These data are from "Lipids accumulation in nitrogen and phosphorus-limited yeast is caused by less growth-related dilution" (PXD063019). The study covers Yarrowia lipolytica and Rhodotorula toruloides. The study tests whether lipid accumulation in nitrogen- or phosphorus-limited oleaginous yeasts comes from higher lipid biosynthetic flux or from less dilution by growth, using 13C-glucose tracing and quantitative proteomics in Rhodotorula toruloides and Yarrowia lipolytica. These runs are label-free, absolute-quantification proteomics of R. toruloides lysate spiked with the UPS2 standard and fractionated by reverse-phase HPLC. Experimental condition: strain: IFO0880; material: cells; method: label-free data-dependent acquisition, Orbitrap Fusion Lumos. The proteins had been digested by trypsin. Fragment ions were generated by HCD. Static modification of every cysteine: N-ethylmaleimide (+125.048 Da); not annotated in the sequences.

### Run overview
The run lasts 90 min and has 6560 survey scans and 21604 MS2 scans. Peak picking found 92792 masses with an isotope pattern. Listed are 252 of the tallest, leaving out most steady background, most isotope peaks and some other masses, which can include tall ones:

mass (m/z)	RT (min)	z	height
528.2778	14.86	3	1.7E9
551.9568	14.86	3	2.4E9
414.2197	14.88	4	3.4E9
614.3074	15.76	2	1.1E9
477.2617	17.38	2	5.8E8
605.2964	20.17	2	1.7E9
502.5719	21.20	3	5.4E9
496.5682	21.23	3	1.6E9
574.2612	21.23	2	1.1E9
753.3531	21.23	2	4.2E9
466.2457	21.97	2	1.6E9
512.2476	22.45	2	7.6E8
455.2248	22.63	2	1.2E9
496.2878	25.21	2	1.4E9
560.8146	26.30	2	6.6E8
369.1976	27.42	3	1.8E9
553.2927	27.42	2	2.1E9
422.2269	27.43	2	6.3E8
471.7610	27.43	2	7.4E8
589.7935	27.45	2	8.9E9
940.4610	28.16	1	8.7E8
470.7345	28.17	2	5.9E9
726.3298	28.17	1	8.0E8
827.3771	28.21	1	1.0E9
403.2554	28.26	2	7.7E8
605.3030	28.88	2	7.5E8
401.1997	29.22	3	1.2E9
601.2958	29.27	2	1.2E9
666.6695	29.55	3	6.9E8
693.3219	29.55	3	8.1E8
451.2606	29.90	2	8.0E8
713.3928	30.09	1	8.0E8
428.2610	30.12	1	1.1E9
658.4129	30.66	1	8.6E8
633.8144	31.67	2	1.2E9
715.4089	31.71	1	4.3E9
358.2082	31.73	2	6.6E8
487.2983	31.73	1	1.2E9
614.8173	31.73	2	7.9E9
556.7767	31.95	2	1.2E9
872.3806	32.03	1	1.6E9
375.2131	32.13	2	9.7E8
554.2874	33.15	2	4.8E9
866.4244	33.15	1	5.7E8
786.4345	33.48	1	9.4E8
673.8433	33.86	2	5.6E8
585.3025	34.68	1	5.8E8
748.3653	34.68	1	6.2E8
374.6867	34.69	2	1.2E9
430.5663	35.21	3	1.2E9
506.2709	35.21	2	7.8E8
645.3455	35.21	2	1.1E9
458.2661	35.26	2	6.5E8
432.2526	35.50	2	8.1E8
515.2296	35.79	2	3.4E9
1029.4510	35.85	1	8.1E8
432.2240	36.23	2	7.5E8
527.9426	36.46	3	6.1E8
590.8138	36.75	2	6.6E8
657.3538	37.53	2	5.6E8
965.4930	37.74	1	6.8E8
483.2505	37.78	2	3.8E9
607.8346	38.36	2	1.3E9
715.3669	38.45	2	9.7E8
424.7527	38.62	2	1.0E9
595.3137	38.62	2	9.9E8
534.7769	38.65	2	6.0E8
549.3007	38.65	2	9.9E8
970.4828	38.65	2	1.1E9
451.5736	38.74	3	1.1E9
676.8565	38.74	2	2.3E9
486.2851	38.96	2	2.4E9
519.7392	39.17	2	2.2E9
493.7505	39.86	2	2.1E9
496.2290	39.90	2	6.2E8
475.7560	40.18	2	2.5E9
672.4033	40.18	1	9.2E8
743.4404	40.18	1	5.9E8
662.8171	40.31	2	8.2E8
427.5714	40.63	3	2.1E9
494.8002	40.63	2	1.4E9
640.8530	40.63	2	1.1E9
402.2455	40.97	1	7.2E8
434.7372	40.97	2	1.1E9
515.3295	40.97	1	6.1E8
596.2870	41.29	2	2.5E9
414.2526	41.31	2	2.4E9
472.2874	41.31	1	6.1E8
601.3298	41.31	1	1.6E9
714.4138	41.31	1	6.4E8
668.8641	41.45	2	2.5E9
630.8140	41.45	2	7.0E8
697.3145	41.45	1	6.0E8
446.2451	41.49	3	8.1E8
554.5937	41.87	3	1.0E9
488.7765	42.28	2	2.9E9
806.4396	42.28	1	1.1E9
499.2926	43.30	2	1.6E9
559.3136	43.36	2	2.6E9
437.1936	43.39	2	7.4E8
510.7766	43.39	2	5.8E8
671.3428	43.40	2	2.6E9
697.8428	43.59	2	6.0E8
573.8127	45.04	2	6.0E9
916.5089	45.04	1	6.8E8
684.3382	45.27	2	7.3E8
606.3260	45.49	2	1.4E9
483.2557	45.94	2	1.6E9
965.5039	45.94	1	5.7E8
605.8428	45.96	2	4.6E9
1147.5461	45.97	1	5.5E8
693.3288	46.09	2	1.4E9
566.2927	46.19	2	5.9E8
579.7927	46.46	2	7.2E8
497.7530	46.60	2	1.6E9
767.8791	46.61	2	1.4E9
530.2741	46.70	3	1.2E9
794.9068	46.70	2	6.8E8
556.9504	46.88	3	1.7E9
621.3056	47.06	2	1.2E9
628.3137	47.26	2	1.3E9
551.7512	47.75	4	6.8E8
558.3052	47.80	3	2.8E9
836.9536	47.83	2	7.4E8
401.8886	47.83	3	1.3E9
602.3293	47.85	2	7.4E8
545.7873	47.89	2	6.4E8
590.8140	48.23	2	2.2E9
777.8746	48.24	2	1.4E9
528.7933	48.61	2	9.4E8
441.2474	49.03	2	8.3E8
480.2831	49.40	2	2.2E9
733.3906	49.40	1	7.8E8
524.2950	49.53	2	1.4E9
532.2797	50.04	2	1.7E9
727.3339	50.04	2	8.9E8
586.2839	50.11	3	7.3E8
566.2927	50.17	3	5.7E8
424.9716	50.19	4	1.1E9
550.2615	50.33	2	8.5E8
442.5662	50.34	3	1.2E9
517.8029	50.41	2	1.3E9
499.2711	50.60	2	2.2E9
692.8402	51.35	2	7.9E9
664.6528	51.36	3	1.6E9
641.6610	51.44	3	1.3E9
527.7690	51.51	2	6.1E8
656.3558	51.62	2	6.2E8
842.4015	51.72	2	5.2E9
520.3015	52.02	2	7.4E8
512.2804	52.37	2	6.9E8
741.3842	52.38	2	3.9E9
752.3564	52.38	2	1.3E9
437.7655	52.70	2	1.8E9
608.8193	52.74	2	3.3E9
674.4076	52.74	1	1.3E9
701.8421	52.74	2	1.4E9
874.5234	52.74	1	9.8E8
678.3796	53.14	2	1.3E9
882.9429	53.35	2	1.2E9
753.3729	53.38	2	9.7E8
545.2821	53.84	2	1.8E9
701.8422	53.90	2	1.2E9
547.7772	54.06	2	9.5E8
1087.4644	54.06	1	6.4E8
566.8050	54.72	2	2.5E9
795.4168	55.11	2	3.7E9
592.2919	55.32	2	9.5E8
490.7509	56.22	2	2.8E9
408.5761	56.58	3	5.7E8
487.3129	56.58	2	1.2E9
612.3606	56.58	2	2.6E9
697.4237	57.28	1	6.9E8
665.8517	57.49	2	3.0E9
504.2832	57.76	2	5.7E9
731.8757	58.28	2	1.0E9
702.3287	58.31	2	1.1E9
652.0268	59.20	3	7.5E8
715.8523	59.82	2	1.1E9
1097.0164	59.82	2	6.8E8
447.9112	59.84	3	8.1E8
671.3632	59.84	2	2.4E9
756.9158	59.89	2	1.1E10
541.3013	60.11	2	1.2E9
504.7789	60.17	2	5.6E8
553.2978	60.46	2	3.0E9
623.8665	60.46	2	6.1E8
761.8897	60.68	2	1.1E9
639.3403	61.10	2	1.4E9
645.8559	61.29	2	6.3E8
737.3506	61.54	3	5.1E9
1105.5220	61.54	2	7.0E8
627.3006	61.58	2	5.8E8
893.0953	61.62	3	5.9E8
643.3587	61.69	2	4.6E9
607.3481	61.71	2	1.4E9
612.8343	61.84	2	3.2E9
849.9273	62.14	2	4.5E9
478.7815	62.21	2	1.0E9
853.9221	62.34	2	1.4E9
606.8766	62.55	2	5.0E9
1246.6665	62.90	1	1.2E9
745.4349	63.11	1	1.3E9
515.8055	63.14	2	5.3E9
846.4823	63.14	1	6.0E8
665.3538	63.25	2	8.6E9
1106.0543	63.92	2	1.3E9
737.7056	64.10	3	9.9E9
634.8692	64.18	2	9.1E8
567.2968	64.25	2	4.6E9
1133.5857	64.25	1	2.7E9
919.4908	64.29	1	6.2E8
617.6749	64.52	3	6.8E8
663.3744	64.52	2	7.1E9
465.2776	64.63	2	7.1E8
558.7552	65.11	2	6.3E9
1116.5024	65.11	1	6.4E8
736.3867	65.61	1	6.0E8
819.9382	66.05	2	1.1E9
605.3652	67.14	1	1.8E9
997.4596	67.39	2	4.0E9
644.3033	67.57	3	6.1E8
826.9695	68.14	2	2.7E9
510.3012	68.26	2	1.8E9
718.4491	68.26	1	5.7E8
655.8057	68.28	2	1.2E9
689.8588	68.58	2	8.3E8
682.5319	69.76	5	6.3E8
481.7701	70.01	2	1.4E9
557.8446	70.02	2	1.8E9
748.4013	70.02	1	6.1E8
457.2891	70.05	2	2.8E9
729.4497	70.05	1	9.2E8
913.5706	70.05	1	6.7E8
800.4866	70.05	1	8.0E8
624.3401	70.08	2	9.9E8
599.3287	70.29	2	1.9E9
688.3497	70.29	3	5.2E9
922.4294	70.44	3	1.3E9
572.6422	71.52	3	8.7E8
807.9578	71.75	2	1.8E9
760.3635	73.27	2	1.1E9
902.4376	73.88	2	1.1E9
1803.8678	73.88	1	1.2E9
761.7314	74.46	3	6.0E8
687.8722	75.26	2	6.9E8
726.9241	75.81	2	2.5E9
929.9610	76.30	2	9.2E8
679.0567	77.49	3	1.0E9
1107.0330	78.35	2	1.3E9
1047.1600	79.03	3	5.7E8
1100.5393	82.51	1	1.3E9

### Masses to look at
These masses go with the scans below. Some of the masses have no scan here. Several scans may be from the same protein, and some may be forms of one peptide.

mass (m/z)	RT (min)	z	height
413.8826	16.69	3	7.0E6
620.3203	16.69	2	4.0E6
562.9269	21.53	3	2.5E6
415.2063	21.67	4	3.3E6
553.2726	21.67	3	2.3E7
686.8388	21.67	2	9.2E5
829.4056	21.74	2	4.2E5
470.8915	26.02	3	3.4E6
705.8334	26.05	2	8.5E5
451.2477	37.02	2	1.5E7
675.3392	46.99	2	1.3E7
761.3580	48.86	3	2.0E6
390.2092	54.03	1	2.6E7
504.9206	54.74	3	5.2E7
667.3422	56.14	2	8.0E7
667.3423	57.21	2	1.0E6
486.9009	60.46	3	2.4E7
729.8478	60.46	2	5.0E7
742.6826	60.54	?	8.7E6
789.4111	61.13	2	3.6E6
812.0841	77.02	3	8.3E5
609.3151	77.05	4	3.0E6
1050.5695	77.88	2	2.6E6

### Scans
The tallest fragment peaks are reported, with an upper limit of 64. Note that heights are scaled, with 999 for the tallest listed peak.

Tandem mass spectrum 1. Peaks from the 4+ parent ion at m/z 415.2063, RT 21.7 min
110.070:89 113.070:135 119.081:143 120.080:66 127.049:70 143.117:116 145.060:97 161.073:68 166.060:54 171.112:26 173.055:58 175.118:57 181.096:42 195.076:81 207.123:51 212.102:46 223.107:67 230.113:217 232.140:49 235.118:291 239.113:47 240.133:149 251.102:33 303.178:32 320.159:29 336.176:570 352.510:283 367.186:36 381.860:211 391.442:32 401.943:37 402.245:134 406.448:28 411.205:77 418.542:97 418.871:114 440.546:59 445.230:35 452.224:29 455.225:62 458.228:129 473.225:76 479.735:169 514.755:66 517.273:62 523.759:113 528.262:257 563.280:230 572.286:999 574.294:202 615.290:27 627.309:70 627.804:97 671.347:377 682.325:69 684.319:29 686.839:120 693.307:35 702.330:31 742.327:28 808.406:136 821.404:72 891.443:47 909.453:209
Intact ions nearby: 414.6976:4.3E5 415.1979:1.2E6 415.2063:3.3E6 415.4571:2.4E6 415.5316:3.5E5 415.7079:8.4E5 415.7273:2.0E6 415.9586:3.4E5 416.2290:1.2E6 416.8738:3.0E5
Likeliest peptide: DGLTQPHTHPGDVQR (very strong, 99%)
Matched peaks:
110.070 89 imm H
113.070 135 ?
119.081 143 ?
120.080 66 ?
127.049 70 ?
143.117 116 int(GL-CO)
145.060 97 a2+
161.073 68 ?
166.060 54 ?
171.112 26 int(GL)
173.055 58 b2+
175.118 57 y1+
181.096 42 ?
195.076 81 ?
207.123 51 int(PH-CO)
212.102 46 int(TQ-H2O)
223.107 67 ?
230.113 217 int(TQ)
232.140 49 ?
235.118 291 int(PH)
239.113 47 int(HT)
240.133 149 ?
251.102 33 ?
303.178 32 y2+
320.159 29 ?
336.176 570 y6++
352.510 283 ?
367.186 36 ?
381.860 211 y10+++
391.442 32 ?
401.943 37 ?
402.245 134 y3+
406.448 28 ?
411.205 77 ?
418.542 97 ?
418.871 114 ?
440.546 59 ?
445.230 35 ?
452.224 29 ?
455.225 62 y8++
458.228 129 y12+++
473.225 76 int(PHTH)
479.735 169 ?
514.755 66 y9-H2O++
517.273 62 y4+
523.759 113 y9++
528.262 257 ?
563.280 230 y10-H2O++
572.286 999 y10++
574.294 202 y5+
615.290 27 ?
627.309 70 y11-H2O++
627.804 97 y11-NH3++
671.347 377 y6+
682.325 69 ?
684.319 29 ?
686.839 120 y12++
693.307 35 ?
702.330 31 ?
742.327 28 ?
808.406 136 y7+
821.404 72 ?
891.443 47 y8-H2O+
909.453 209 y8+

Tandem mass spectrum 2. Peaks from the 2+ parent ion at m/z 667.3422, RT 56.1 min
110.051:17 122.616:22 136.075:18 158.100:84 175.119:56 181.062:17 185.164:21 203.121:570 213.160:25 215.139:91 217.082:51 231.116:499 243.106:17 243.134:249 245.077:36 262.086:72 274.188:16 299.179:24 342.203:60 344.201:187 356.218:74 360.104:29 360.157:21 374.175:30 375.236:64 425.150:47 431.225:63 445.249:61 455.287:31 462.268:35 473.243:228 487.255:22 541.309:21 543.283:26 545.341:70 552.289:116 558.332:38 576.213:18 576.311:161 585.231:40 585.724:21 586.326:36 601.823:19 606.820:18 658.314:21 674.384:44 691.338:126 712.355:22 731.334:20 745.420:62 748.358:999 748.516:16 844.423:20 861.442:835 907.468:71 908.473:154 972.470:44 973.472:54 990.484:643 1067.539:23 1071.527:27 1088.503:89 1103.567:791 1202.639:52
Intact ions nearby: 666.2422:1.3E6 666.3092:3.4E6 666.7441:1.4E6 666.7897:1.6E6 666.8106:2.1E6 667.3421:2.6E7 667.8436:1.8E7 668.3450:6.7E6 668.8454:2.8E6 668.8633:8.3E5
Likeliest peptide: MVLELGDNSTVR (very strong, 99%)
Matched peaks:
110.051 17 ?
122.616 22 ?
136.075 18 ?
158.100 84 ?
175.119 56 y1+
181.062 17 ?
185.164 21 int(VL-CO)
203.121 570 a2+
213.160 25 int(VL)
215.139 91 int(LE-CO)
217.082 51 ?
231.116 499 b2+
243.106 17 ?
243.134 249 int(LE)
245.077 36 ?
262.086 72 ?
274.188 16 y2+
299.179 24 ?
342.203 60 int(VLE)
344.201 187 b3+
356.218 74 int(LEL)
360.104 29 ?
360.157 21 ?
374.175 30 ?
375.236 64 y3+
425.150 47 ?
431.225 63 y8++
445.249 61 a4+
455.287 31 int(VLEL)
462.268 35 y4+
473.243 228 b4+
487.255 22 ?
541.309 21 ?
543.283 26 y10-H2O++
545.341 70 ?
552.289 116 y10++
558.332 38 a5+
576.213 18 ?
576.311 161 y5+
585.231 40 ?
585.724 21 ?
586.326 36 b5+
601.823 19 y11++
606.820 18 ?
658.314 21 ?
674.384 44 ?
691.338 126 y6+
712.355 22 ?
731.334 20 y7-NH3+
745.420 62 ?
748.358 999 y7+
748.516 16 ?
844.423 20 y8-NH3+
861.442 835 y8+
907.468 71 ?
908.473 154 ?
972.470 44 y9-H2O+
973.472 54 ?
990.484 643 y9+
1067.539 23 ?
1071.527 27 ?
1088.503 89 ?
1103.567 791 y10+
1202.639 52 y11+
Another precursor seems to contribute: DEDCAEGISIR (2+, m/z 666.79): b2+ = 245.08, b3+ = 360.10, y5+ = 545.34, y6+ = 674.38, y7+ = 745.42, y8+ = 973.47, y9+ = 1088.50

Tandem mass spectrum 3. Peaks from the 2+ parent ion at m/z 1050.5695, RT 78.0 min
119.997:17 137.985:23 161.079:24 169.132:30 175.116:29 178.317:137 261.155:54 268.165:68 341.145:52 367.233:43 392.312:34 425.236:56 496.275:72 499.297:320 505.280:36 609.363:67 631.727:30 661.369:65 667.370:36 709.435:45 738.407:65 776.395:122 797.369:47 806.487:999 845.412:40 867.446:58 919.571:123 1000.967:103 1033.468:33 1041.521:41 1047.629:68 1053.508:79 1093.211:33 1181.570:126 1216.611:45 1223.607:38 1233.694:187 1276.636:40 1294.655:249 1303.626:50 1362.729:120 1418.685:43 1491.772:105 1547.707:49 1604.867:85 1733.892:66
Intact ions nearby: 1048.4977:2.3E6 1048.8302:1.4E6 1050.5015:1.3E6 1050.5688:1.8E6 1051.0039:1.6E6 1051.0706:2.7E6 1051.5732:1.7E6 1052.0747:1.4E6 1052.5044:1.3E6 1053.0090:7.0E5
Likeliest peptide: APVVELEEGEQLPPLPQVR (very strong, 99%)
Matched peaks:
119.997 17 ?
137.985 23 ?
161.079 24 ?
169.132 30 ?
175.116 29 y1+
178.317 137 ?
261.155 54 ?
268.165 68 b3+
341.145 52 ?
367.233 43 b4+
392.312 34 ?
425.236 56 int(PVVE)
496.275 72 b5+
499.297 320 y4+
505.280 36 ?
609.363 67 b6+
631.727 30 ?
661.369 65 ?
667.370 36 ?
709.435 45 y6+
738.407 65 b7+
776.395 122 ?
797.369 47 ?
806.487 999 y7+
845.412 40 ?
867.446 58 b8+
919.571 123 y8+
1000.967 103 ?
1033.468 33 ?
1041.521 41 ?
1047.629 68 y9+
1053.508 79 b10+
1093.211 33 ?
1181.570 126 b11+
1216.611 45 ?
1223.607 38 ?
1233.694 187 y11+
1276.636 40 b12-H2O+
1294.655 249 b12+
1303.626 50 ?
1362.729 120 y12+
1418.685 43 ?
1491.772 105 y13+
1547.707 49 ?
1604.867 85 y14+
1733.892 66 y15+

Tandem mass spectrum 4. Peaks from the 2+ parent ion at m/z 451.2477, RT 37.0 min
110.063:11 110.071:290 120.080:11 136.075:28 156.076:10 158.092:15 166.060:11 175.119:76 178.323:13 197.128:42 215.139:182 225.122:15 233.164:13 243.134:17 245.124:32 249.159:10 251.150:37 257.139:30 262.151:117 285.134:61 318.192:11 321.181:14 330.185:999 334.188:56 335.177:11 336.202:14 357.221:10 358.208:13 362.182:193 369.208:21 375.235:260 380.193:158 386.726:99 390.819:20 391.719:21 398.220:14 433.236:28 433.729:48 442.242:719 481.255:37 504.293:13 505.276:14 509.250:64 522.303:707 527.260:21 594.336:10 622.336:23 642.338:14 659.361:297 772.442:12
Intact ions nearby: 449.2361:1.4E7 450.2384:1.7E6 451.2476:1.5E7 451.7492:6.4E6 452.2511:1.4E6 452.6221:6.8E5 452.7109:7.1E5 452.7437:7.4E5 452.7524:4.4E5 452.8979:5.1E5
Likeliest peptide: ELHFISR (very strong, 99%)
Matched peaks:
110.063 11 ?
110.071 290 imm H
120.080 11 imm F
136.075 28 ?
156.076 10 ?
158.092 15 y1-NH3+
166.060 11 ?
175.119 76 y1+
178.323 13 ?
197.128 42 ?
215.139 182 a2+
225.122 15 b2-H2O+
233.164 13 ?
243.134 17 b2+
245.124 32 y2-NH3+
249.159 10 ?
251.150 37 int(LH)
257.139 30 int(HF-CO)
262.151 117 y2+
285.134 61 int(HF)
318.192 11 ?
321.181 14 y5-H2O++
330.185 999 y5++
334.188 56 ?
335.177 11 ?
336.202 14 ?
357.221 10 y3-H2O+
358.208 13 y3-NH3+
362.182 193 b3-H2O+
369.208 21 ?
375.235 260 y3+
380.193 158 b3+
386.726 99 y6++
390.819 20 ?
391.719 21 ?
398.220 14 int(LHF)
433.236 28 ?
433.729 48 ?
442.242 719 p-H2O++
481.255 37 ?
504.293 13 y4-H2O+
505.276 14 y4-NH3+
509.250 64 b4-H2O+
522.303 707 y4+
527.260 21 b4+
594.336 10 ?
622.336 23 b5-H2O+
642.338 14 y5-NH3+
659.361 297 y5+
772.442 12 y6+

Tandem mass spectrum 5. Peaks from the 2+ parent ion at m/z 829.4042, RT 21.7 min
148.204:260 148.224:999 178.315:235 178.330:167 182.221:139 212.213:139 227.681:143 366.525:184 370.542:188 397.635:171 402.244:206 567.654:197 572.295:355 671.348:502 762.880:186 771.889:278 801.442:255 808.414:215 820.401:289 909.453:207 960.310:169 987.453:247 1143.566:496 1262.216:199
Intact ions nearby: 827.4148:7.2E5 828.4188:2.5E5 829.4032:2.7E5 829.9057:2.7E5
The same neutral mass as scan 1, in a different charge state and at about the same time. The peaks in common include that scan's y3+, y6+, y7+, y8+ and y10++.
Likeliest peptide: DGLTQPHTHPGDVQR (strong, 90%)
Matched peaks:
148.204 260 ?
148.224 999 ?
178.315 235 ?
178.330 167 ?
182.221 139 ?
212.213 139 ?
227.681 143 ?
366.525 184 ?
370.542 188 ?
397.635 171 ?
402.244 206 y3+
567.654 197 ?
572.295 355 y10++
671.348 502 y6+
762.880 186 y14-H2O++
771.889 278 y14++
801.442 255 ?
808.414 215 y7+
820.401 289 p-H2O++
909.453 207 y8+
960.310 169 ?
987.453 247 b9+
1143.566 496 y10+
1262.216 199 ?

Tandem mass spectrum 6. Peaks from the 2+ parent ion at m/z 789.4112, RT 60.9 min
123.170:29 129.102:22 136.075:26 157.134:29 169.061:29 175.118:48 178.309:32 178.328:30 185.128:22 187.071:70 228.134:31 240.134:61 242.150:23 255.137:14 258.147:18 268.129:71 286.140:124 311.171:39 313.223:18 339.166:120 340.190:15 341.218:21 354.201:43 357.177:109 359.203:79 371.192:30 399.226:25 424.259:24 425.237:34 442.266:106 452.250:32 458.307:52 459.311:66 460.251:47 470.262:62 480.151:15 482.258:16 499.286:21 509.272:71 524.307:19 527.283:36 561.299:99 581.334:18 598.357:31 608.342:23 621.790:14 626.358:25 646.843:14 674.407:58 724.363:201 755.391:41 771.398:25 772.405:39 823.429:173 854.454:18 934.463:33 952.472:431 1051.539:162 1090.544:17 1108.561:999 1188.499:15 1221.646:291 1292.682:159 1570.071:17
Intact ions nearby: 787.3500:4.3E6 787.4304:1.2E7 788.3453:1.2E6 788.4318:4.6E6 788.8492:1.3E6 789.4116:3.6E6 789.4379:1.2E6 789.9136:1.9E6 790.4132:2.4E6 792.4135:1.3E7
Likeliest peptide: EGVALGVEVYTTPSR (very strong, 99%)
Matched peaks:
123.170 29 ?
129.102 22 ?
136.075 26 imm Y
157.134 29 int(AL-CO)
169.061 29 b2-H2O+
175.118 48 y1+
178.309 32 ?
178.328 30 ?
185.128 22 int(AL)
187.071 70 b2+
228.134 31 int(GVA)
240.134 61 ?
242.150 23 int(ALG)
255.137 14 ?
258.147 18 a3+
268.129 71 b3-H2O+
286.140 124 b3+
311.171 39 ?
313.223 18 ?
339.166 120 b4-H2O+
340.190 15 ?
341.218 21 int(GVAL)
354.201 43 ?
357.177 109 b4+
359.203 79 y3+
371.192 30 ?
399.226 25 int(LGVE)
424.259 24 ?
425.237 34 ?
442.266 106 a5+
452.250 32 b5-H2O+
458.307 52 ?
459.311 66 ?
460.251 47 y4+
470.262 62 b5+
480.151 15 ?
482.258 16 ?
499.286 21 a6+
509.272 71 b6-H2O+
524.307 19 ?
527.283 36 b6+
561.299 99 y5+
581.334 18 ?
598.357 31 ?
608.342 23 b7-H2O+
621.790 14 ?
626.358 25 ?
646.843 14 y12++
674.407 58 ?
724.363 201 y6+
755.391 41 b8+
771.398 25 ?
772.405 39 ?
823.429 173 y7+
854.454 18 b9+
934.463 33 y8-H2O+
952.472 431 y8+
1051.539 162 y9+
1090.544 17 y10-H2O+
1108.561 999 y10+
1188.499 15 ?
1221.646 291 y11+
1292.682 159 y12+
1570.071 17 ?

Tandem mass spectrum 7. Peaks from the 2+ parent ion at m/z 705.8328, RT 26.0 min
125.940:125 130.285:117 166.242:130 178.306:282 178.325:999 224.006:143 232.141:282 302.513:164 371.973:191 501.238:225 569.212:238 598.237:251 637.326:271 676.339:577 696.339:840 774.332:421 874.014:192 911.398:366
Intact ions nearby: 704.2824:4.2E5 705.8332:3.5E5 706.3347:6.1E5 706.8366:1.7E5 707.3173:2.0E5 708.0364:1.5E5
Likeliest peptide: LSDALHGTDGPDGR (strong, 90%)
Matched peaks:
125.940 125 ?
130.285 117 ?
166.242 130 ?
178.306 282 ?
178.325 999 ?
224.006 143 ?
232.141 282 y2+
302.513 164 ?
371.973 191 ?
501.238 225 y5+
569.212 238 ?
598.237 251 ?
637.326 271 b6+
676.339 577 b7-H2O+
696.339 840 ?
774.332 421 y8+
874.014 192 ?
911.398 366 y9+

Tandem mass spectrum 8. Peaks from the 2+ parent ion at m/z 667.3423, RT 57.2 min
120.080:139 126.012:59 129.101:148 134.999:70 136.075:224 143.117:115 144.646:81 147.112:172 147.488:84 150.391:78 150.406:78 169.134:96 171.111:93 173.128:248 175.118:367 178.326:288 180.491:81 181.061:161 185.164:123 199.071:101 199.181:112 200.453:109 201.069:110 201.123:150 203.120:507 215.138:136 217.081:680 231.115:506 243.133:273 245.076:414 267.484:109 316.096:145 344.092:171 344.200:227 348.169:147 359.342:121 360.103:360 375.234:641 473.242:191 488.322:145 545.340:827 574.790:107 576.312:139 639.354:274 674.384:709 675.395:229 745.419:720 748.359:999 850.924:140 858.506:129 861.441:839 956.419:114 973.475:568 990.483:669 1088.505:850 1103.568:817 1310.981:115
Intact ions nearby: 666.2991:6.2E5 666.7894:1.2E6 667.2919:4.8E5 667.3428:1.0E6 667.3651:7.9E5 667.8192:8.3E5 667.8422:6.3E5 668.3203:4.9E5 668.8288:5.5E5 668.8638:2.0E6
Same precursor as scan 2. Shared peaks include scan 2's b4+, y1+, y3+, y5+, y7+, y8+, y9+ and y10+.
Likeliest peptide: MVLELGDNSTVR (very strong, 99%)
Matched peaks:
120.080 139 ?
126.012 59 ?
129.101 148 ?
134.999 70 ?
136.075 224 ?
143.117 115 ?
144.646 81 ?
147.112 172 ?
147.488 84 ?
150.391 78 ?
150.406 78 ?
169.134 96 ?
171.111 93 ?
173.128 248 ?
175.118 367 y1+
178.326 288 ?
180.491 81 ?
181.061 161 ?
185.164 123 ?
199.071 101 ?
199.181 112 ?
200.453 109 ?
201.069 110 ?
201.123 150 ?
203.120 507 a2+
215.138 136 ?
217.081 680 ?
231.115 506 b2+
243.133 273 ?
245.076 414 ?
267.484 109 ?
316.096 145 ?
344.092 171 ?
344.200 227 b3+
348.169 147 ?
359.342 121 ?
360.103 360 ?
375.234 641 y3+
473.242 191 b4+
488.322 145 ?
545.340 827 ?
574.790 107 ?
576.312 139 y5+
639.354 274 ?
674.384 709 ?
675.395 229 ?
745.419 720 ?
748.359 999 y7+
850.924 140 ?
858.506 129 ?
861.441 839 y8+
956.419 114 ?
973.475 568 ?
990.483 669 y9+
1088.505 850 ?
1103.568 817 y10+
1310.981 115 ?

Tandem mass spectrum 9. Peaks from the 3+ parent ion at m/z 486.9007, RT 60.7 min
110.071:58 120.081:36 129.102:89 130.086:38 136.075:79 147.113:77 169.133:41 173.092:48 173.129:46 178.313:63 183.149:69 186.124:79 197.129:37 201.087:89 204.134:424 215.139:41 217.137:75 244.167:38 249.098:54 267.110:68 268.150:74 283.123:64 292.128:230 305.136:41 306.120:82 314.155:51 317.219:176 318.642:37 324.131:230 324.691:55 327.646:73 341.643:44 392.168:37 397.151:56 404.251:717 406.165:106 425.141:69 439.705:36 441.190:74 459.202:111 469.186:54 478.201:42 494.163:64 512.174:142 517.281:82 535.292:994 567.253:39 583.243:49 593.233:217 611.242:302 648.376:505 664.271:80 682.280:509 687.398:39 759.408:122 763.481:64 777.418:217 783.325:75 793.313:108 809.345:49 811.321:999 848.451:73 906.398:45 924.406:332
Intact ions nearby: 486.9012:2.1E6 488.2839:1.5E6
Likeliest peptide: DGDHSVAELMSIGK (very strong, 99%)
Matched peaks:
110.071 58 imm H
120.081 36 ?
129.102 89 y1-H2O+
130.086 38 y1-NH3+
136.075 79 ?
147.113 77 y1+
169.133 41 ?
173.092 48 int(AE-CO)
173.129 46 ?
178.313 63 ?
183.149 69 ?
186.124 79 y2-H2O+
197.129 37 ?
201.087 89 int(AE)
204.134 424 y2+
215.139 41 ?
217.137 75 ?
244.167 38 ?
249.098 54 ?
267.110 68 ?
268.150 74 y5++
283.123 64 ?
292.128 230 ?
305.136 41 ?
306.120 82 ?
314.155 51 ?
317.219 176 y3+
318.642 37 ?
324.131 230 ?
324.691 55 y6++
327.646 73 ?
341.643 44 b7++
392.168 37 ?
397.151 56 ?
404.251 717 y4+
406.165 106 b8++
425.141 69 b4+
439.705 36 ?
441.190 74 ?
459.202 111 ?
469.186 54 ?
478.201 42 ?
494.163 64 b5-H2O+
512.174 142 b5+
517.281 82 y5-H2O+
535.292 994 y5+
567.253 39 ?
583.243 49 a6+
593.233 217 b6-H2O+
611.242 302 b6+
648.376 505 y6+
664.271 80 b7-H2O+
682.280 509 b7+
687.398 39 ?
759.408 122 y7-H2O+
763.481 64 ?
777.418 217 y7+
783.325 75 a8+
793.313 108 b8-H2O+
809.345 49 ?
811.321 999 b8+
848.451 73 y8+
906.398 45 b9-H2O+
924.406 332 b9+

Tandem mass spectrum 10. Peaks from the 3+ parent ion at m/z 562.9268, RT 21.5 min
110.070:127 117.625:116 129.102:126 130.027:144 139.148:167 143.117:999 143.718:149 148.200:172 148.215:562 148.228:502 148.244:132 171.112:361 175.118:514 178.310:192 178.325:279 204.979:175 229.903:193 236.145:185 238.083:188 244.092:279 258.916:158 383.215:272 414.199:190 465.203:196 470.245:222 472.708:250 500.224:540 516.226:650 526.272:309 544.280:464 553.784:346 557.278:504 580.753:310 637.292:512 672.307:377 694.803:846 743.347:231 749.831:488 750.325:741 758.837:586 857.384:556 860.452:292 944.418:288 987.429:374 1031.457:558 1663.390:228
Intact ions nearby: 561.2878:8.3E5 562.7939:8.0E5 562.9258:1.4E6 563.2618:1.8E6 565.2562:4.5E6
Likeliest peptide: AVQDLESSNADSSAHR (very strong, 99%)
Matched peaks:
110.070 127 imm H
117.625 116 ?
129.102 126 ?
130.027 144 ?
139.148 167 ?
143.117 999 a2+
143.718 149 ?
148.200 172 ?
148.215 562 ?
148.228 502 ?
148.244 132 ?
171.112 361 b2+
175.118 514 y1+
178.310 192 ?
178.325 279 ?
204.979 175 ?
229.903 193 ?
236.145 185 ?
238.083 188 ?
244.092 279 int(QD)
258.916 158 ?
383.215 272 y3+
414.199 190 b4+
465.203 196 ?
470.245 222 y4+
472.708 250 y9++
500.224 540 ?
516.226 650 y10++
526.272 309 ?
544.280 464 ?
553.784 346 ?
557.278 504 y5+
580.753 310 y11++
637.292 512 y12++
672.307 377 y6+
694.803 846 y13++
743.347 231 b7+
749.831 488 y14-H2O++
750.325 741 y14-NH3++
758.837 586 y14++
857.384 556 y8+
860.452 292 ?
944.418 288 b9+
987.429 374 ?
1031.457 558 y10+
1663.390 228 ?

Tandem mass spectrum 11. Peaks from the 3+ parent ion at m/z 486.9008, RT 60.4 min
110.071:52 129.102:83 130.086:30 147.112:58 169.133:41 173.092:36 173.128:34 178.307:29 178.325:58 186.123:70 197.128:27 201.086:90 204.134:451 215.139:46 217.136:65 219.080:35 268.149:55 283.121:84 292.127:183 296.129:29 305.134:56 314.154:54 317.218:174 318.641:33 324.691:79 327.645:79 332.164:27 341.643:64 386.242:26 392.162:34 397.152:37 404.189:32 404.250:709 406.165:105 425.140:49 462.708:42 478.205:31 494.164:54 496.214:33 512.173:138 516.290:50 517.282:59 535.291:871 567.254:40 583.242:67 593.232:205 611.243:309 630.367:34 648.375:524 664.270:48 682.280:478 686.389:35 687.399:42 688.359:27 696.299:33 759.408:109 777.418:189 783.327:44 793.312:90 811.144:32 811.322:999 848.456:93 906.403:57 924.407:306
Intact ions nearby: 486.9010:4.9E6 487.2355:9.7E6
The same precursor as scan 9 and at about the same time. Shared peaks include that scan's y3+, y4+, y5+, y5++, y6+, y6++, y7+ and y8+.
Likeliest peptide: DGDHSVAELMSIGK (very strong, 99%)
Matched peaks:
110.071 52 imm H
129.102 83 y1-H2O+
130.086 30 y1-NH3+
147.112 58 y1+
169.133 41 ?
173.092 36 int(AE-CO)
173.128 34 ?
178.307 29 ?
178.325 58 ?
186.123 70 y2-H2O+
197.128 27 ?
201.086 90 int(AE)
204.134 451 y2+
215.139 46 ?
217.136 65 ?
219.080 35 int(MS)
268.149 55 y5++
283.121 84 ?
292.127 183 ?
296.129 29 ?
305.134 56 ?
314.154 54 int(LMS-H2O)
317.218 174 y3+
318.641 33 ?
324.691 79 y6++
327.645 79 ?
332.164 27 int(LMS)
341.643 64 b7++
386.242 26 y4-H2O+
392.162 34 ?
397.152 37 ?
404.189 32 ?
404.250 709 y4+
406.165 105 b8++
425.140 49 b4+
462.708 42 b9++
478.205 31 ?
494.164 54 b5-H2O+
496.214 33 ?
512.173 138 b5+
516.290 50 ?
517.282 59 y5-H2O+
535.291 871 y5+
567.254 40 ?
583.242 67 ?
593.232 205 b6-H2O+
611.243 309 b6+
630.367 34 y6-H2O+
648.375 524 y6+
664.270 48 b7-H2O+
682.280 478 b7+
686.389 35 ?
687.399 42 ?
688.359 27 ?
696.299 33 ?
759.408 109 y7-H2O+
777.418 189 y7+
783.327 44 a8+
793.312 90 b8-H2O+
811.144 32 ?
811.322 999 b8+
848.456 93 y8+
906.403 57 b9-H2O+
924.407 306 b9+

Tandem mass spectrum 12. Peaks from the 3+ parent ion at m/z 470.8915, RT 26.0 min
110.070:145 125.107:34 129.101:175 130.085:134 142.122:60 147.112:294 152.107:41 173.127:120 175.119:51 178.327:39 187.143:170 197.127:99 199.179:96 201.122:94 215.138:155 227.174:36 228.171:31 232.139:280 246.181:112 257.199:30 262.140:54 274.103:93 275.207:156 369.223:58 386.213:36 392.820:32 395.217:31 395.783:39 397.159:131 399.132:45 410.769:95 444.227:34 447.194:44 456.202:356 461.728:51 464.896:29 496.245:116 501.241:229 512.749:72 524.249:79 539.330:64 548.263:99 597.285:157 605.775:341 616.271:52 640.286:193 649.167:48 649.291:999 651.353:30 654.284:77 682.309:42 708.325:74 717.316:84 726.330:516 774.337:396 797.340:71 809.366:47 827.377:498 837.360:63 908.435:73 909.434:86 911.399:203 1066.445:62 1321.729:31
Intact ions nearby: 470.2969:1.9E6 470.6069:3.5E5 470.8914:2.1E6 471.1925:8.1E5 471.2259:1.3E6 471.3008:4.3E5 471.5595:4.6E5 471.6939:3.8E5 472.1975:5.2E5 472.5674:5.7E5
The same neutral mass as scan 7, in a different charge state and at about the same time. The peaks in common include that scan's y2+, y5+, y8+ and y9+.
Likeliest peptide: LSDALHGTDGPDGR (very strong, 99%)
Matched peaks:
110.070 145 imm H
125.107 34 ?
129.101 175 ?
130.085 134 ?
142.122 60 ?
147.112 294 ?
152.107 41 ?
173.127 120 a2+
175.119 51 y1+
178.327 39 ?
187.143 170 ?
197.127 99 ?
199.179 96 ?
201.122 94 b2+
215.138 155 ?
227.174 36 ?
228.171 31 ?
232.139 280 y2+
246.181 112 ?
257.199 30 ?
262.140 54 ?
274.103 93 int(SDA)
275.207 156 ?
369.223 58 ?
386.213 36 ?
392.820 32 ?
395.217 31 ?
395.783 39 ?
397.159 131 ?
399.132 45 ?
410.769 95 ?
444.227 34 ?
447.194 44 y9-H2O++
456.202 356 y9++
461.728 51 ?
464.896 29 ?
496.245 116 ?
501.241 229 y5+
512.749 72 y10++
524.249 79 ?
539.330 64 ?
548.263 99 y11++
597.285 157 ?
605.775 341 y12++
616.271 52 y6+
640.286 193 y13-H2O++
649.167 48 ?
649.291 999 y13++
651.353 30 ?
654.284 77 ?
682.309 42 ?
708.325 74 ?
717.316 84 y7+
726.330 516 ?
774.337 396 y8+
797.340 71 ?
809.366 47 ?
827.377 498 ?
837.360 63 ?
908.435 73 ?
909.434 86 ?
911.399 203 y9+
1066.445 62 ?
1321.729 31 ?

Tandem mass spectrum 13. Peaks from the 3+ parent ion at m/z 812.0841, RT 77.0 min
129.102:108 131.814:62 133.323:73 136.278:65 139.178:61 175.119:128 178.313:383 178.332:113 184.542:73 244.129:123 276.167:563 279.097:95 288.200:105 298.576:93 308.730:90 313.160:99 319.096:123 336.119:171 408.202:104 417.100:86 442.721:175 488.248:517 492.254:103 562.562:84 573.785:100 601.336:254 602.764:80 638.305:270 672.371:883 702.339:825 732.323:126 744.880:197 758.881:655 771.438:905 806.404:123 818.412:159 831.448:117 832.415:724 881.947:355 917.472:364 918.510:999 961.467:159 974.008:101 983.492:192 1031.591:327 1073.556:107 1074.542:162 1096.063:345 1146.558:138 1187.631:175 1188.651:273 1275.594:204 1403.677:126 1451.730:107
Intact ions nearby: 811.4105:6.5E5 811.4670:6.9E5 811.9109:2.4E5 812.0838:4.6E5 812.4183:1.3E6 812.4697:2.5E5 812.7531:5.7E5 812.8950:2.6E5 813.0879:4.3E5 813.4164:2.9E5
Likeliest peptide: KDPTTGHFVYEQLFVAIPDTR (very strong, 99%)
Matched peaks:
129.102 108 ?
131.814 62 ?
133.323 73 ?
136.278 65 ?
139.178 61 ?
175.119 128 y1+
178.313 383 ?
178.332 113 ?
184.542 73 ?
244.129 123 b2+
276.167 563 y2+
279.097 95 ?
288.200 105 ?
298.576 93 ?
308.730 90 ?
313.160 99 ?
319.096 123 ?
336.119 171 ?
408.202 104 ?
417.100 86 ?
442.721 175 b8++
488.248 517 y4+
492.254 103 b9++
562.562 84 ?
573.785 100 b10++
601.336 254 y5+
602.764 80 ?
638.305 270 b11++
672.371 883 y6+
702.339 825 b12++
732.323 126 ?
744.880 197 ?
758.881 655 b13++
771.438 905 y7+
806.404 123 p-NH3+++
818.412 159 ?
831.448 117 ?
832.415 724 b14++
881.947 355 b15++
917.472 364 b16++
918.510 999 y8+
961.467 159 ?
974.008 101 b17++
983.492 192 b9+
1031.591 327 y9+
1073.556 107 ?
1074.542 162 ?
1096.063 345 y19++
1146.558 138 b10+
1187.631 175 ?
1188.651 273 ?
1275.594 204 b11+
1403.677 126 b12+
1451.730 107 ?

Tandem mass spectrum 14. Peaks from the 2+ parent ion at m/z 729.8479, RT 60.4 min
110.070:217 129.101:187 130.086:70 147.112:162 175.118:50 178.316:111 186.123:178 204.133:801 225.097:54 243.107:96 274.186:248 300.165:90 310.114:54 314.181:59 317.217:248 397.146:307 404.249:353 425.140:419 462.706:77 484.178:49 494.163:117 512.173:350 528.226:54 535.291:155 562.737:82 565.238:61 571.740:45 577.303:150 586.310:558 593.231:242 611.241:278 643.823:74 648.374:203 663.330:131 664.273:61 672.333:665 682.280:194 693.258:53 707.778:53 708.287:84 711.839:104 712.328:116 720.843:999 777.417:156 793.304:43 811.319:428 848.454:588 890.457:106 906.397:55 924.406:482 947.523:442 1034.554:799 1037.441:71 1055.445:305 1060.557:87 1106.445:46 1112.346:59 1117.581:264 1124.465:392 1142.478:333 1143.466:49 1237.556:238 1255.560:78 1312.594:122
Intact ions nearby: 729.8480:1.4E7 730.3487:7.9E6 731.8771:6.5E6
The same neutral mass as scan 11, at another charge and at about the same time. Recurring here: scan 11's y1+, y2+, y3+, y4+, y5+, y6+, y7+ and y8+.
Likeliest peptide: DGDHSVAELMSIGK (very strong, 99%)
Matched peaks:
110.070 217 imm H
129.101 187 y1-H2O+
130.086 70 y1-NH3+
147.112 162 y1+
175.118 50 ?
178.316 111 ?
186.123 178 y2-H2O+
204.133 801 y2+
225.097 54 int(HS)
243.107 96 ?
274.186 248 ?
300.165 90 ?
310.114 54 int(GDH)
314.181 59 ?
317.217 248 y3+
397.146 307 a4+
404.249 353 y4+
425.140 419 b4+
462.706 77 b9++
484.178 49 a5+
494.163 117 b5-H2O+
512.173 350 b5+
528.226 54 b10++
535.291 155 y5+
562.737 82 b11-H2O++
565.238 61 ?
571.740 45 b11++
577.303 150 y11-H2O++
586.310 558 y11++
593.231 242 b6-H2O+
611.241 278 b6+
643.823 74 y12++
648.374 203 y6+
663.330 131 y13-H2O++
664.273 61 b7-H2O+
672.333 665 y13++
682.280 194 b7+
693.258 53 ?
707.778 53 ?
708.287 84 ?
711.839 104 ?
712.328 116 ?
720.843 999 p-H2O++
777.417 156 y7+
793.304 43 b8-H2O+
811.319 428 b8+
848.454 588 y8+
890.457 106 ?
906.397 55 b9-H2O+
924.406 482 b9+
947.523 442 y9+
1034.554 799 y10+
1037.441 71 b10-H2O+
1055.445 305 b10+
1060.557 87 ?
1106.445 46 ?
1112.346 59 ?
1117.581 264 ?
1124.465 392 b11-H2O+
1142.478 333 b11+
1143.466 49 ?
1237.556 238 b12-H2O+
1255.560 78 b12+
1312.594 122 b13+

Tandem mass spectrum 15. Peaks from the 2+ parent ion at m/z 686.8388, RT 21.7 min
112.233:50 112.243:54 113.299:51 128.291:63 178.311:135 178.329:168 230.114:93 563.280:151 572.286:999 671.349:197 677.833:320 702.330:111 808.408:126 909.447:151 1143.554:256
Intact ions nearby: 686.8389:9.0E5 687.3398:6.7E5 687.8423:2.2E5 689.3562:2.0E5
Relative to scan 5, this peptide measures about 285.13 Da lighter. Shared peaks include that scan's y6+, y7+, y8+, y10+ and y10++. Shifted by that mass: that scan's b9+ to 702.33 (b6+ here).
Likeliest peptide: TQPHTHPGDVQR (strong, 90%)
Matched peaks:
112.233 50 ?
112.243 54 ?
113.299 51 ?
128.291 63 ?
178.311 135 ?
178.329 168 ?
230.114 93 b2+
563.280 151 y10-H2O++
572.286 999 y10++
671.349 197 y6+
677.833 320 p-H2O++
702.330 111 b6+
808.408 126 y7+
909.447 151 y8+
1143.554 256 y10+

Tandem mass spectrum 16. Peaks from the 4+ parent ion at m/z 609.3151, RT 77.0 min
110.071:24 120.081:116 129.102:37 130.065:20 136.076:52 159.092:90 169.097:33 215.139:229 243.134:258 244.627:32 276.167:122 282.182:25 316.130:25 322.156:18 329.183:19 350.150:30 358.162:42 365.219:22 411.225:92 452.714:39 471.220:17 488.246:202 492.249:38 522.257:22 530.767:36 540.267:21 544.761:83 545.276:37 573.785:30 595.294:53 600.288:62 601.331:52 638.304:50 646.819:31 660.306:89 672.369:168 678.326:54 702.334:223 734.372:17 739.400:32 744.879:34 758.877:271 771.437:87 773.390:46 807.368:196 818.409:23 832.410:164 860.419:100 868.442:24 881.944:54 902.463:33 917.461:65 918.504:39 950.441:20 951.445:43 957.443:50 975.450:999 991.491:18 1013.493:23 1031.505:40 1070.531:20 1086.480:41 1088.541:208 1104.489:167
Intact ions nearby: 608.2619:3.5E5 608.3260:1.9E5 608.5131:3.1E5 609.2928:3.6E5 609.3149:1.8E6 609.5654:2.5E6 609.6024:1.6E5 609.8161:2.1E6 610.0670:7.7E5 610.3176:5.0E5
Same neutral mass as scan 13, at another charge and at about the same time. Recurring here: scan 13's b15++, b16++, y2+, y4+, y5+, y6+, y7+ and y8+.
Likeliest peptide: KDPTTGHFVYEQLFVAIPDTR (very strong, 99%)
Matched peaks:
110.071 24 imm H
120.081 116 imm F
129.102 37 ?
130.065 20 ?
136.076 52 imm Y
159.092 90 ?
169.097 33 ?
215.139 229 ?
243.134 258 ?
244.627 32 y4++
276.167 122 y2+
282.182 25 int(AIP)
316.130 25 ?
322.156 18 ?
329.183 19 ?
350.150 30 ?
358.162 42 ?
365.219 22 ?
411.225 92 ?
452.714 39 ?
471.220 17 y4-NH3+
488.246 202 y4+
492.249 38 b9++
522.257 22 ?
530.767 36 ?
540.267 21 ?
544.761 83 ?
545.276 37 ?
573.785 30 b10++
595.294 53 ?
600.288 62 ?
601.331 52 y5+
638.304 50 b11++
646.819 31 ?
660.306 89 ?
672.369 168 y6+
678.326 54 ?
702.334 223 b12++
734.372 17 ?
739.400 32 ?
744.879 34 ?
758.877 271 b13++
771.437 87 y7+
773.390 46 ?
807.368 196 ?
818.409 23 ?
832.410 164 b14++
860.419 100 ?
868.442 24 ?
881.944 54 b15++
902.463 33 ?
917.461 65 b16++
918.504 39 y8+
950.441 20 ?
951.445 43 ?
957.443 50 ?
975.450 999 ?
991.491 18 ?
1013.493 23 ?
1031.505 40 ?
1070.531 20 ?
1086.480 41 ?
1088.541 208 ?
1104.489 167 ?

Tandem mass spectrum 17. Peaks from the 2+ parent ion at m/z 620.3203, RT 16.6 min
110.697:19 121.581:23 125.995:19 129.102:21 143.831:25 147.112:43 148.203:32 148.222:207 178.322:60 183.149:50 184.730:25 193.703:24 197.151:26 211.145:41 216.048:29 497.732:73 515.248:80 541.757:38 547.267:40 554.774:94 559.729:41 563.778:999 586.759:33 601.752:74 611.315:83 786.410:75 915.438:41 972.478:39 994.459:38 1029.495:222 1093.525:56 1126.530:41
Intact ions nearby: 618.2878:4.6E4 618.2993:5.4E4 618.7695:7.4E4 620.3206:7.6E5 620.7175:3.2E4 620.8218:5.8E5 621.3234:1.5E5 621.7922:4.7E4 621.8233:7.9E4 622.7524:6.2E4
Likeliest peptide: LPGGEGTSHSAVK (very strong, 99%)
Matched peaks:
110.697 19 ?
121.581 23 ?
125.995 19 ?
129.102 21 y1-H2O+
143.831 25 ?
147.112 43 y1+
148.203 32 ?
148.222 207 ?
178.322 60 ?
183.149 50 a2+
184.730 25 ?
193.703 24 ?
197.151 26 ?
211.145 41 b2+
216.048 29 ?
497.732 73 b11++
515.248 80 y11++
541.757 38 ?
547.267 40 b12++
554.774 94 y12-H2O++
559.729 41 ?
563.778 999 y12++
586.759 33 ?
601.752 74 ?
611.315 83 p-H2O++
786.410 75 y8+
915.438 41 ?
972.478 39 y10+
994.459 38 b11+
1029.495 222 y11+
1093.525 56 b12+
1126.530 41 ?

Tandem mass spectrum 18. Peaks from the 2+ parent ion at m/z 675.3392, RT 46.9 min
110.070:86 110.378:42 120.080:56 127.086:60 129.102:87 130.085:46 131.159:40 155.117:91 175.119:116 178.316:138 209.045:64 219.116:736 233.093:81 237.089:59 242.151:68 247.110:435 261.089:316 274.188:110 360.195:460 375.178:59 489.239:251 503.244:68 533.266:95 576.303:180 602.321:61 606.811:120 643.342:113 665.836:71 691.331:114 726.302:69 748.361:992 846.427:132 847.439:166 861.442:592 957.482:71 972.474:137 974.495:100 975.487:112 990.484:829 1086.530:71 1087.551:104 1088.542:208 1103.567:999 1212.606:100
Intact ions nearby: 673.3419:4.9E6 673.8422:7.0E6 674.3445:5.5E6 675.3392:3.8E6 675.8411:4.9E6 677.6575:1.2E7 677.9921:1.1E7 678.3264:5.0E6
Against scan 8, this peptide measures about 15.99 Da heavier. Recurring here: that scan's y1+, y5+, y7+, y8+, y9+ and y10+. Shifted by that mass: scan 8's b2+ to 247.11, b3+ to 360.20, b4+ to 489.24.
Likeliest peptide: M(ox)VLELGDNSTVR (very strong, 99%)
Matched peaks:
110.070 86 ?
110.378 42 ?
120.080 56 ?
127.086 60 ?
129.102 87 ?
130.085 46 ?
131.159 40 ?
155.117 91 ?
175.119 116 y1+
178.316 138 ?
209.045 64 ?
219.116 736 a2+
233.093 81 ?
237.089 59 ?
242.151 68 ?
247.110 435 b2+
261.089 316 ?
274.188 110 y2+
360.195 460 b3+
375.178 59 ?
489.239 251 b4+
503.244 68 ?
533.266 95 ?
576.303 180 y5+
602.321 61 b5+
606.811 120 ?
643.342 113 p-CH4SO++
665.836 71 ?
691.331 114 y6+
726.302 69 ?
748.361 992 y7+
846.427 132 ?
847.439 166 ?
861.442 592 y8+
957.482 71 ?
972.474 137 y9-H2O+
974.495 100 ?
975.487 112 ?
990.484 829 y9+
1086.530 71 y10-NH3+
1087.551 104 ?
1088.542 208 ?
1103.567 999 y10+
1212.606 100 ?

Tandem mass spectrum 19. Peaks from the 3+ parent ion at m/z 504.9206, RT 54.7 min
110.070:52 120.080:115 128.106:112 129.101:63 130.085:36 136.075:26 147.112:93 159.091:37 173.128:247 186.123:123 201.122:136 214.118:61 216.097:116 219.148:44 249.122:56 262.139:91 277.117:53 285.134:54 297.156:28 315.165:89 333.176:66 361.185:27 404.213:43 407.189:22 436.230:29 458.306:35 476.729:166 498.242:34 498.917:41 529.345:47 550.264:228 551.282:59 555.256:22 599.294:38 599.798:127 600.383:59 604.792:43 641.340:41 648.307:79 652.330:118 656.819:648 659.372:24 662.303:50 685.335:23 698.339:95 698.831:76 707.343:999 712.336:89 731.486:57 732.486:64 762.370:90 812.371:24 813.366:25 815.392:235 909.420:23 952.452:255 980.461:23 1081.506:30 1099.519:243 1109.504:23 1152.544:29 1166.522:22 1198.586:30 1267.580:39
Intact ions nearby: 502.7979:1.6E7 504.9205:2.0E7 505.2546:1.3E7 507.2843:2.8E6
Likeliest peptide: VTNVFHYTFAADK (very strong, 99%)
Matched peaks:
110.070 52 imm H
120.080 115 imm F
128.106 112 ?
129.101 63 y1-H2O+
130.085 36 y1-NH3+
136.075 26 imm Y
147.112 93 y1+
159.091 37 ?
173.128 247 a2+
186.123 123 int(NV-CO)
201.122 136 b2+
214.118 61 int(NV)
216.097 116 int(TN)
219.148 44 ?
249.122 56 int(TF)
262.139 91 y2+
277.117 53 ?
285.134 54 int(FH)
297.156 28 b3-H2O+
315.165 89 b3+
333.176 66 y3+
361.185 27 int(NVF)
404.213 43 y4+
407.189 22 ?
436.230 29 ?
458.306 35 ?
476.729 166 y8++
498.242 34 int(NVFH)
498.917 41 p-H2O+++
529.345 47 ?
550.264 228 y9++
551.282 59 y5+
555.256 22 ?
599.294 38 ?
599.798 127 y10++
600.383 59 ?
604.792 43 ?
641.340 41 ?
648.307 79 y11-NH3++
652.330 118 y6+
656.819 648 y11++
659.372 24 ?
662.303 50 ?
685.335 23 ?
698.339 95 y12-H2O++
698.831 76 y12-NH3++
707.343 999 y12++
712.336 89 ?
731.486 57 ?
732.486 64 ?
762.370 90 ?
812.371 24 ?
813.366 25 ?
815.392 235 y7+
909.420 23 ?
952.452 255 y8+
980.461 23 ?
1081.506 30 y9-H2O+
1099.519 243 y9+
1109.504 23 ?
1152.544 29 ?
1166.522 22 ?
1198.586 30 y10+
1267.580 39 ?

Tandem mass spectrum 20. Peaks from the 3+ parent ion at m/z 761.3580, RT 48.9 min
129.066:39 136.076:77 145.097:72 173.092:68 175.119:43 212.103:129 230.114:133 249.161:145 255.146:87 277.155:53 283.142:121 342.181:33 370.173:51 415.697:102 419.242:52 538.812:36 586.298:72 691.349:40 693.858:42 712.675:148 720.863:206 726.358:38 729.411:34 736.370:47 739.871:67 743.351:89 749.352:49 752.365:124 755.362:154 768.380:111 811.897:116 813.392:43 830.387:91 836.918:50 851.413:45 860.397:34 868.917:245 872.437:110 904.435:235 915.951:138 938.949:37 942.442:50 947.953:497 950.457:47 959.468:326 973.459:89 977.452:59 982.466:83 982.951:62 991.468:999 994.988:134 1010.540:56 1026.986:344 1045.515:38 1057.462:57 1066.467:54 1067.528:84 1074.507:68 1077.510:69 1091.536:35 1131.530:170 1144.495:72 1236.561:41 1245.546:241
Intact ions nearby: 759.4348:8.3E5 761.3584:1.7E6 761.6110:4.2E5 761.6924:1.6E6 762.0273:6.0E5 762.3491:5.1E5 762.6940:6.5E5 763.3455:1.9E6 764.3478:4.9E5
Likeliest peptide: GATASSANSGPHLGPFPM(ox)PNAER (very strong, 99%)
Matched peaks:
129.066 39 b2+
136.076 77 ?
145.097 72 int(AT-CO)
173.092 68 int(AT)
175.119 43 y1+
212.103 129 b3-H2O+
230.114 133 b3+
249.161 145 ?
255.146 87 ?
277.155 53 ?
283.142 121 b4-H2O+
342.181 33 int(PFP)
370.173 51 b5-H2O+
415.697 102 y7++
419.242 52 ?
538.812 36 ?
586.298 72 y5+
691.349 40 ?
693.858 42 ?
712.675 148 ?
720.863 206 ?
726.358 38 ?
729.411 34 ?
736.370 47 ?
739.871 67 y13++
743.351 89 ?
749.352 49 ?
752.365 124 ?
755.362 154 p-H2O+++
768.380 111 y14++
811.897 116 y15++
813.392 43 ?
830.387 91 y7+
836.918 50 y16-CH4SO++
851.413 45 ?
860.397 34 y16-NH3++
868.917 245 y16++
872.437 110 y17-CH4SO++
904.435 235 y17++
915.951 138 y18-CH4SO++
938.949 37 y18-H2O++
942.442 50 ?
947.953 497 y18++
950.457 47 ?
959.468 326 y19-CH4SO++
973.459 89 ?
977.452 59 y8+
982.466 83 y19-H2O++
982.951 62 y19-NH3++
991.468 999 y19++
994.988 134 y20-CH4SO++
1010.540 56 ?
1026.986 344 y20++
1045.515 38 y21-CH4SO++
1057.462 57 ?
1066.467 54 ?
1067.528 84 y10-CH4SO+
1074.507 68 y9+
1077.510 69 y21++
1091.536 35 ?
1131.530 170 y10+
1144.495 72 ?
1236.561 41 ?
1245.546 241 ?

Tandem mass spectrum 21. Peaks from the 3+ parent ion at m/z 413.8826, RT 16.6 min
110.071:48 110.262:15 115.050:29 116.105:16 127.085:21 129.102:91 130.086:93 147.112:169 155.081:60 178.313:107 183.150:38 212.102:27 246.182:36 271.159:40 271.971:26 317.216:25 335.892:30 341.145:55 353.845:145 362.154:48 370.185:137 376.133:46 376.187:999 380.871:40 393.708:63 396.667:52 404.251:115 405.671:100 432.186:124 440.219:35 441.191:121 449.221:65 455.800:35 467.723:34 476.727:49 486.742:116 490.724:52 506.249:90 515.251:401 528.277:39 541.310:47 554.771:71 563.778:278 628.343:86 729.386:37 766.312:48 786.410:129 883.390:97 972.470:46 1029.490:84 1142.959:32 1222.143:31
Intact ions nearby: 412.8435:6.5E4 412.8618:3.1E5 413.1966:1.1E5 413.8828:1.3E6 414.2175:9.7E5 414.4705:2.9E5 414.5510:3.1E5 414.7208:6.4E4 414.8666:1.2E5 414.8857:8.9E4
The same neutral mass as scan 17, in a different charge state and at about the same time. Recurring here: that scan's y1+, y8+, y10+, y11+, y11++ and y12++.
Likeliest peptide: LPGGEGTSHSAVK (very strong, 99%)
Matched peaks:
110.071 48 imm H
110.262 15 ?
115.050 29 int(GG)
116.105 16 ?
127.085 21 int(PG-CO)
129.102 91 y1-H2O+
130.086 93 y1-NH3+
147.112 169 y1+
155.081 60 int(PG)
178.313 107 ?
183.150 38 a2+
212.102 27 int(PGG)
246.182 36 y2+
271.159 40 y5++
271.971 26 ?
317.216 25 y3+
335.892 30 ?
341.145 55 int(PGGE)
353.845 145 ?
362.154 48 ?
370.185 137 ?
376.133 46 ?
376.187 999 y12+++
380.871 40 ?
393.708 63 y8++
396.667 52 ?
404.251 115 y4+
405.671 100 ?
432.186 124 ?
440.219 35 ?
441.191 121 ?
449.221 65 y9-H2O++
455.800 35 ?
467.723 34 ?
476.727 49 ?
486.742 116 y10++
490.724 52 ?
506.249 90 y11-H2O++
515.251 401 y11++
528.277 39 ?
541.310 47 y5+
554.771 71 y12-H2O++
563.778 278 y12++
628.343 86 y6+
729.386 37 y7+
766.312 48 ?
786.410 129 y8+
883.390 97 ?
972.470 46 y10+
1029.490 84 y11+
1142.959 32 ?
1222.143 31 ?

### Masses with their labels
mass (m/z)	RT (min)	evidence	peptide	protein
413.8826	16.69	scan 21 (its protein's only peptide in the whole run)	LPGGEGTSHSAVK	LPPG:FO 2-phospho-L-lactate transferase CofD/UPF0052 (A0A2T0A8G9) (rests on one peptide)
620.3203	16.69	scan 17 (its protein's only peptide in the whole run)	LPGGEGTSHSAVK	LPPG:FO 2-phospho-L-lactate transferase CofD/UPF0052 (A0A2T0A8G9) (rests on one peptide)
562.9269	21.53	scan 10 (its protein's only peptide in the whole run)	AVQDLESSNADSSAHR	Protein GET1 (A0A0K3CBB8) (rests on one peptide)
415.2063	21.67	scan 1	DGLTQPHTHPGDVQR	Uncharacterized protein (A0A2S9ZZC5)
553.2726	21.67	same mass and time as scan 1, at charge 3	DGLTQPHTHPGDVQR	Uncharacterized protein (A0A2S9ZZC5)
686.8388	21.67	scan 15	TQPHTHPGDVQR	Uncharacterized protein (A0A2S9ZZC5)
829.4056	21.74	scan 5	DGLTQPHTHPGDVQR	Uncharacterized protein (A0A2S9ZZC5)
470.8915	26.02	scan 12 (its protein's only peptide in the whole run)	LSDALHGTDGPDGR	SEC7 domain-containing protein (A0A2T0A663) (rests on one peptide)
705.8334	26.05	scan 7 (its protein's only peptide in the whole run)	LSDALHGTDGPDGR	SEC7 domain-containing protein (A0A2T0A663) (rests on one peptide)
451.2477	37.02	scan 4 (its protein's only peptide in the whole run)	ELHFISR	Acyltransferase (A0A2T0AEC2) (rests on one peptide)
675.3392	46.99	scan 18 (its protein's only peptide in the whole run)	M(ox)VLELGDNSTVR	BY PROTMAP: gi|472581227|gb|EMS18971.1| oxysterol binding protein [Rhodosporidium toruloides NP11] gi|647399977|emb|CDR45006.1| RHTO0S10e04104g1_1 [Rhodosporidium toruloides] (A0A0K3CFV4) (rests on one peptide)
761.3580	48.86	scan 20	GATASSANSGPHLGPFPM(ox)PNAER	Mitochondrial import inner membrane translocase subunit Tim21 (A0A0K3CSF6)
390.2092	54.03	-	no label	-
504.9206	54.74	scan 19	VTNVFHYTFAADK	BY PROTMAP: gi|472585985|gb|EMS23527.1| acyl-CoA thioester hydrolase [Rhodosporidium toruloides NP11] gi|647395616|emb|CDR37178.1| RHTO0S02e11628g1_1 [Rhodosporidium toruloides] (A0A0K3CAP5)
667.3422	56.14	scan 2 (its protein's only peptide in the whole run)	MVLELGDNSTVR	BY PROTMAP: gi|472581227|gb|EMS18971.1| oxysterol binding protein [Rhodosporidium toruloides NP11] gi|647399977|emb|CDR45006.1| RHTO0S10e04104g1_1 [Rhodosporidium toruloides] (A0A0K3CFV4) (rests on one peptide)
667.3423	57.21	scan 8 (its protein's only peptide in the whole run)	MVLELGDNSTVR	BY PROTMAP: gi|472581227|gb|EMS18971.1| oxysterol binding protein [Rhodosporidium toruloides NP11] gi|647399977|emb|CDR45006.1| RHTO0S10e04104g1_1 [Rhodosporidium toruloides] (A0A0K3CFV4) (rests on one peptide)
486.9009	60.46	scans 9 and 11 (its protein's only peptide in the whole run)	DGDHSVAELMSIGK	urease (A0A0K3CR89) (rests on one peptide)
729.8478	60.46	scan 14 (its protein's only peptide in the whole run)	DGDHSVAELMSIGK	urease (A0A0K3CR89) (rests on one peptide)
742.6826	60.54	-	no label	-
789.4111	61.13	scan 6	EGVALGVEVYTTPSR	Proteasome assembly chaperone 2 (A0A0K3CG00)
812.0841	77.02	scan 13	KDPTTGHFVYEQLFVAIPDTR	Mitochondrial import inner membrane translocase subunit Tim21 (A0A0K3CSF6)
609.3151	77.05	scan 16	KDPTTGHFVYEQLFVAIPDTR	Mitochondrial import inner membrane translocase subunit Tim21 (A0A0K3CSF6)
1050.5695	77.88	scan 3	APVVELEEGEQLPPLPQVR	BY PROTMAP: gi|472585985|gb|EMS23527.1| acyl-CoA thioester hydrolase [Rhodosporidium toruloides NP11] gi|647395616|emb|CDR37178.1| RHTO0S02e11628g1_1 [Rhodosporidium toruloides] (A0A0K3CAP5)

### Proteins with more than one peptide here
- Scans 1, 5 and 15: 2 peptides of Uncharacterized protein (AAT19DRAFT_10634, A0A2S9ZZC5). These scans cover residues 48-62 of its 192 residues.
- Scans 3 and 19: 2 peptides of BY PROTMAP: gi|472585985|gb|EMS23527.1| acyl-CoA thioester hydrolase [Rhodosporidium toruloides NP11] gi|647395616|emb|CDR37178.1| RHTO0S02e11628g1_1 [Rhodosporidium toruloides] (FGENESH: predicted gene_1.82, A0A0K3CAP5). These scans cover residues 115-133 and 450-462 of its 500 residues.
- Scans 13, 16 and 20: 2 peptides of Mitochondrial import inner membrane translocase subunit Tim21 (FGENESH: predicted gene_17.174, A0A0K3CSF6). These scans cover residues 52-74 and 327-347 of its 381 residues.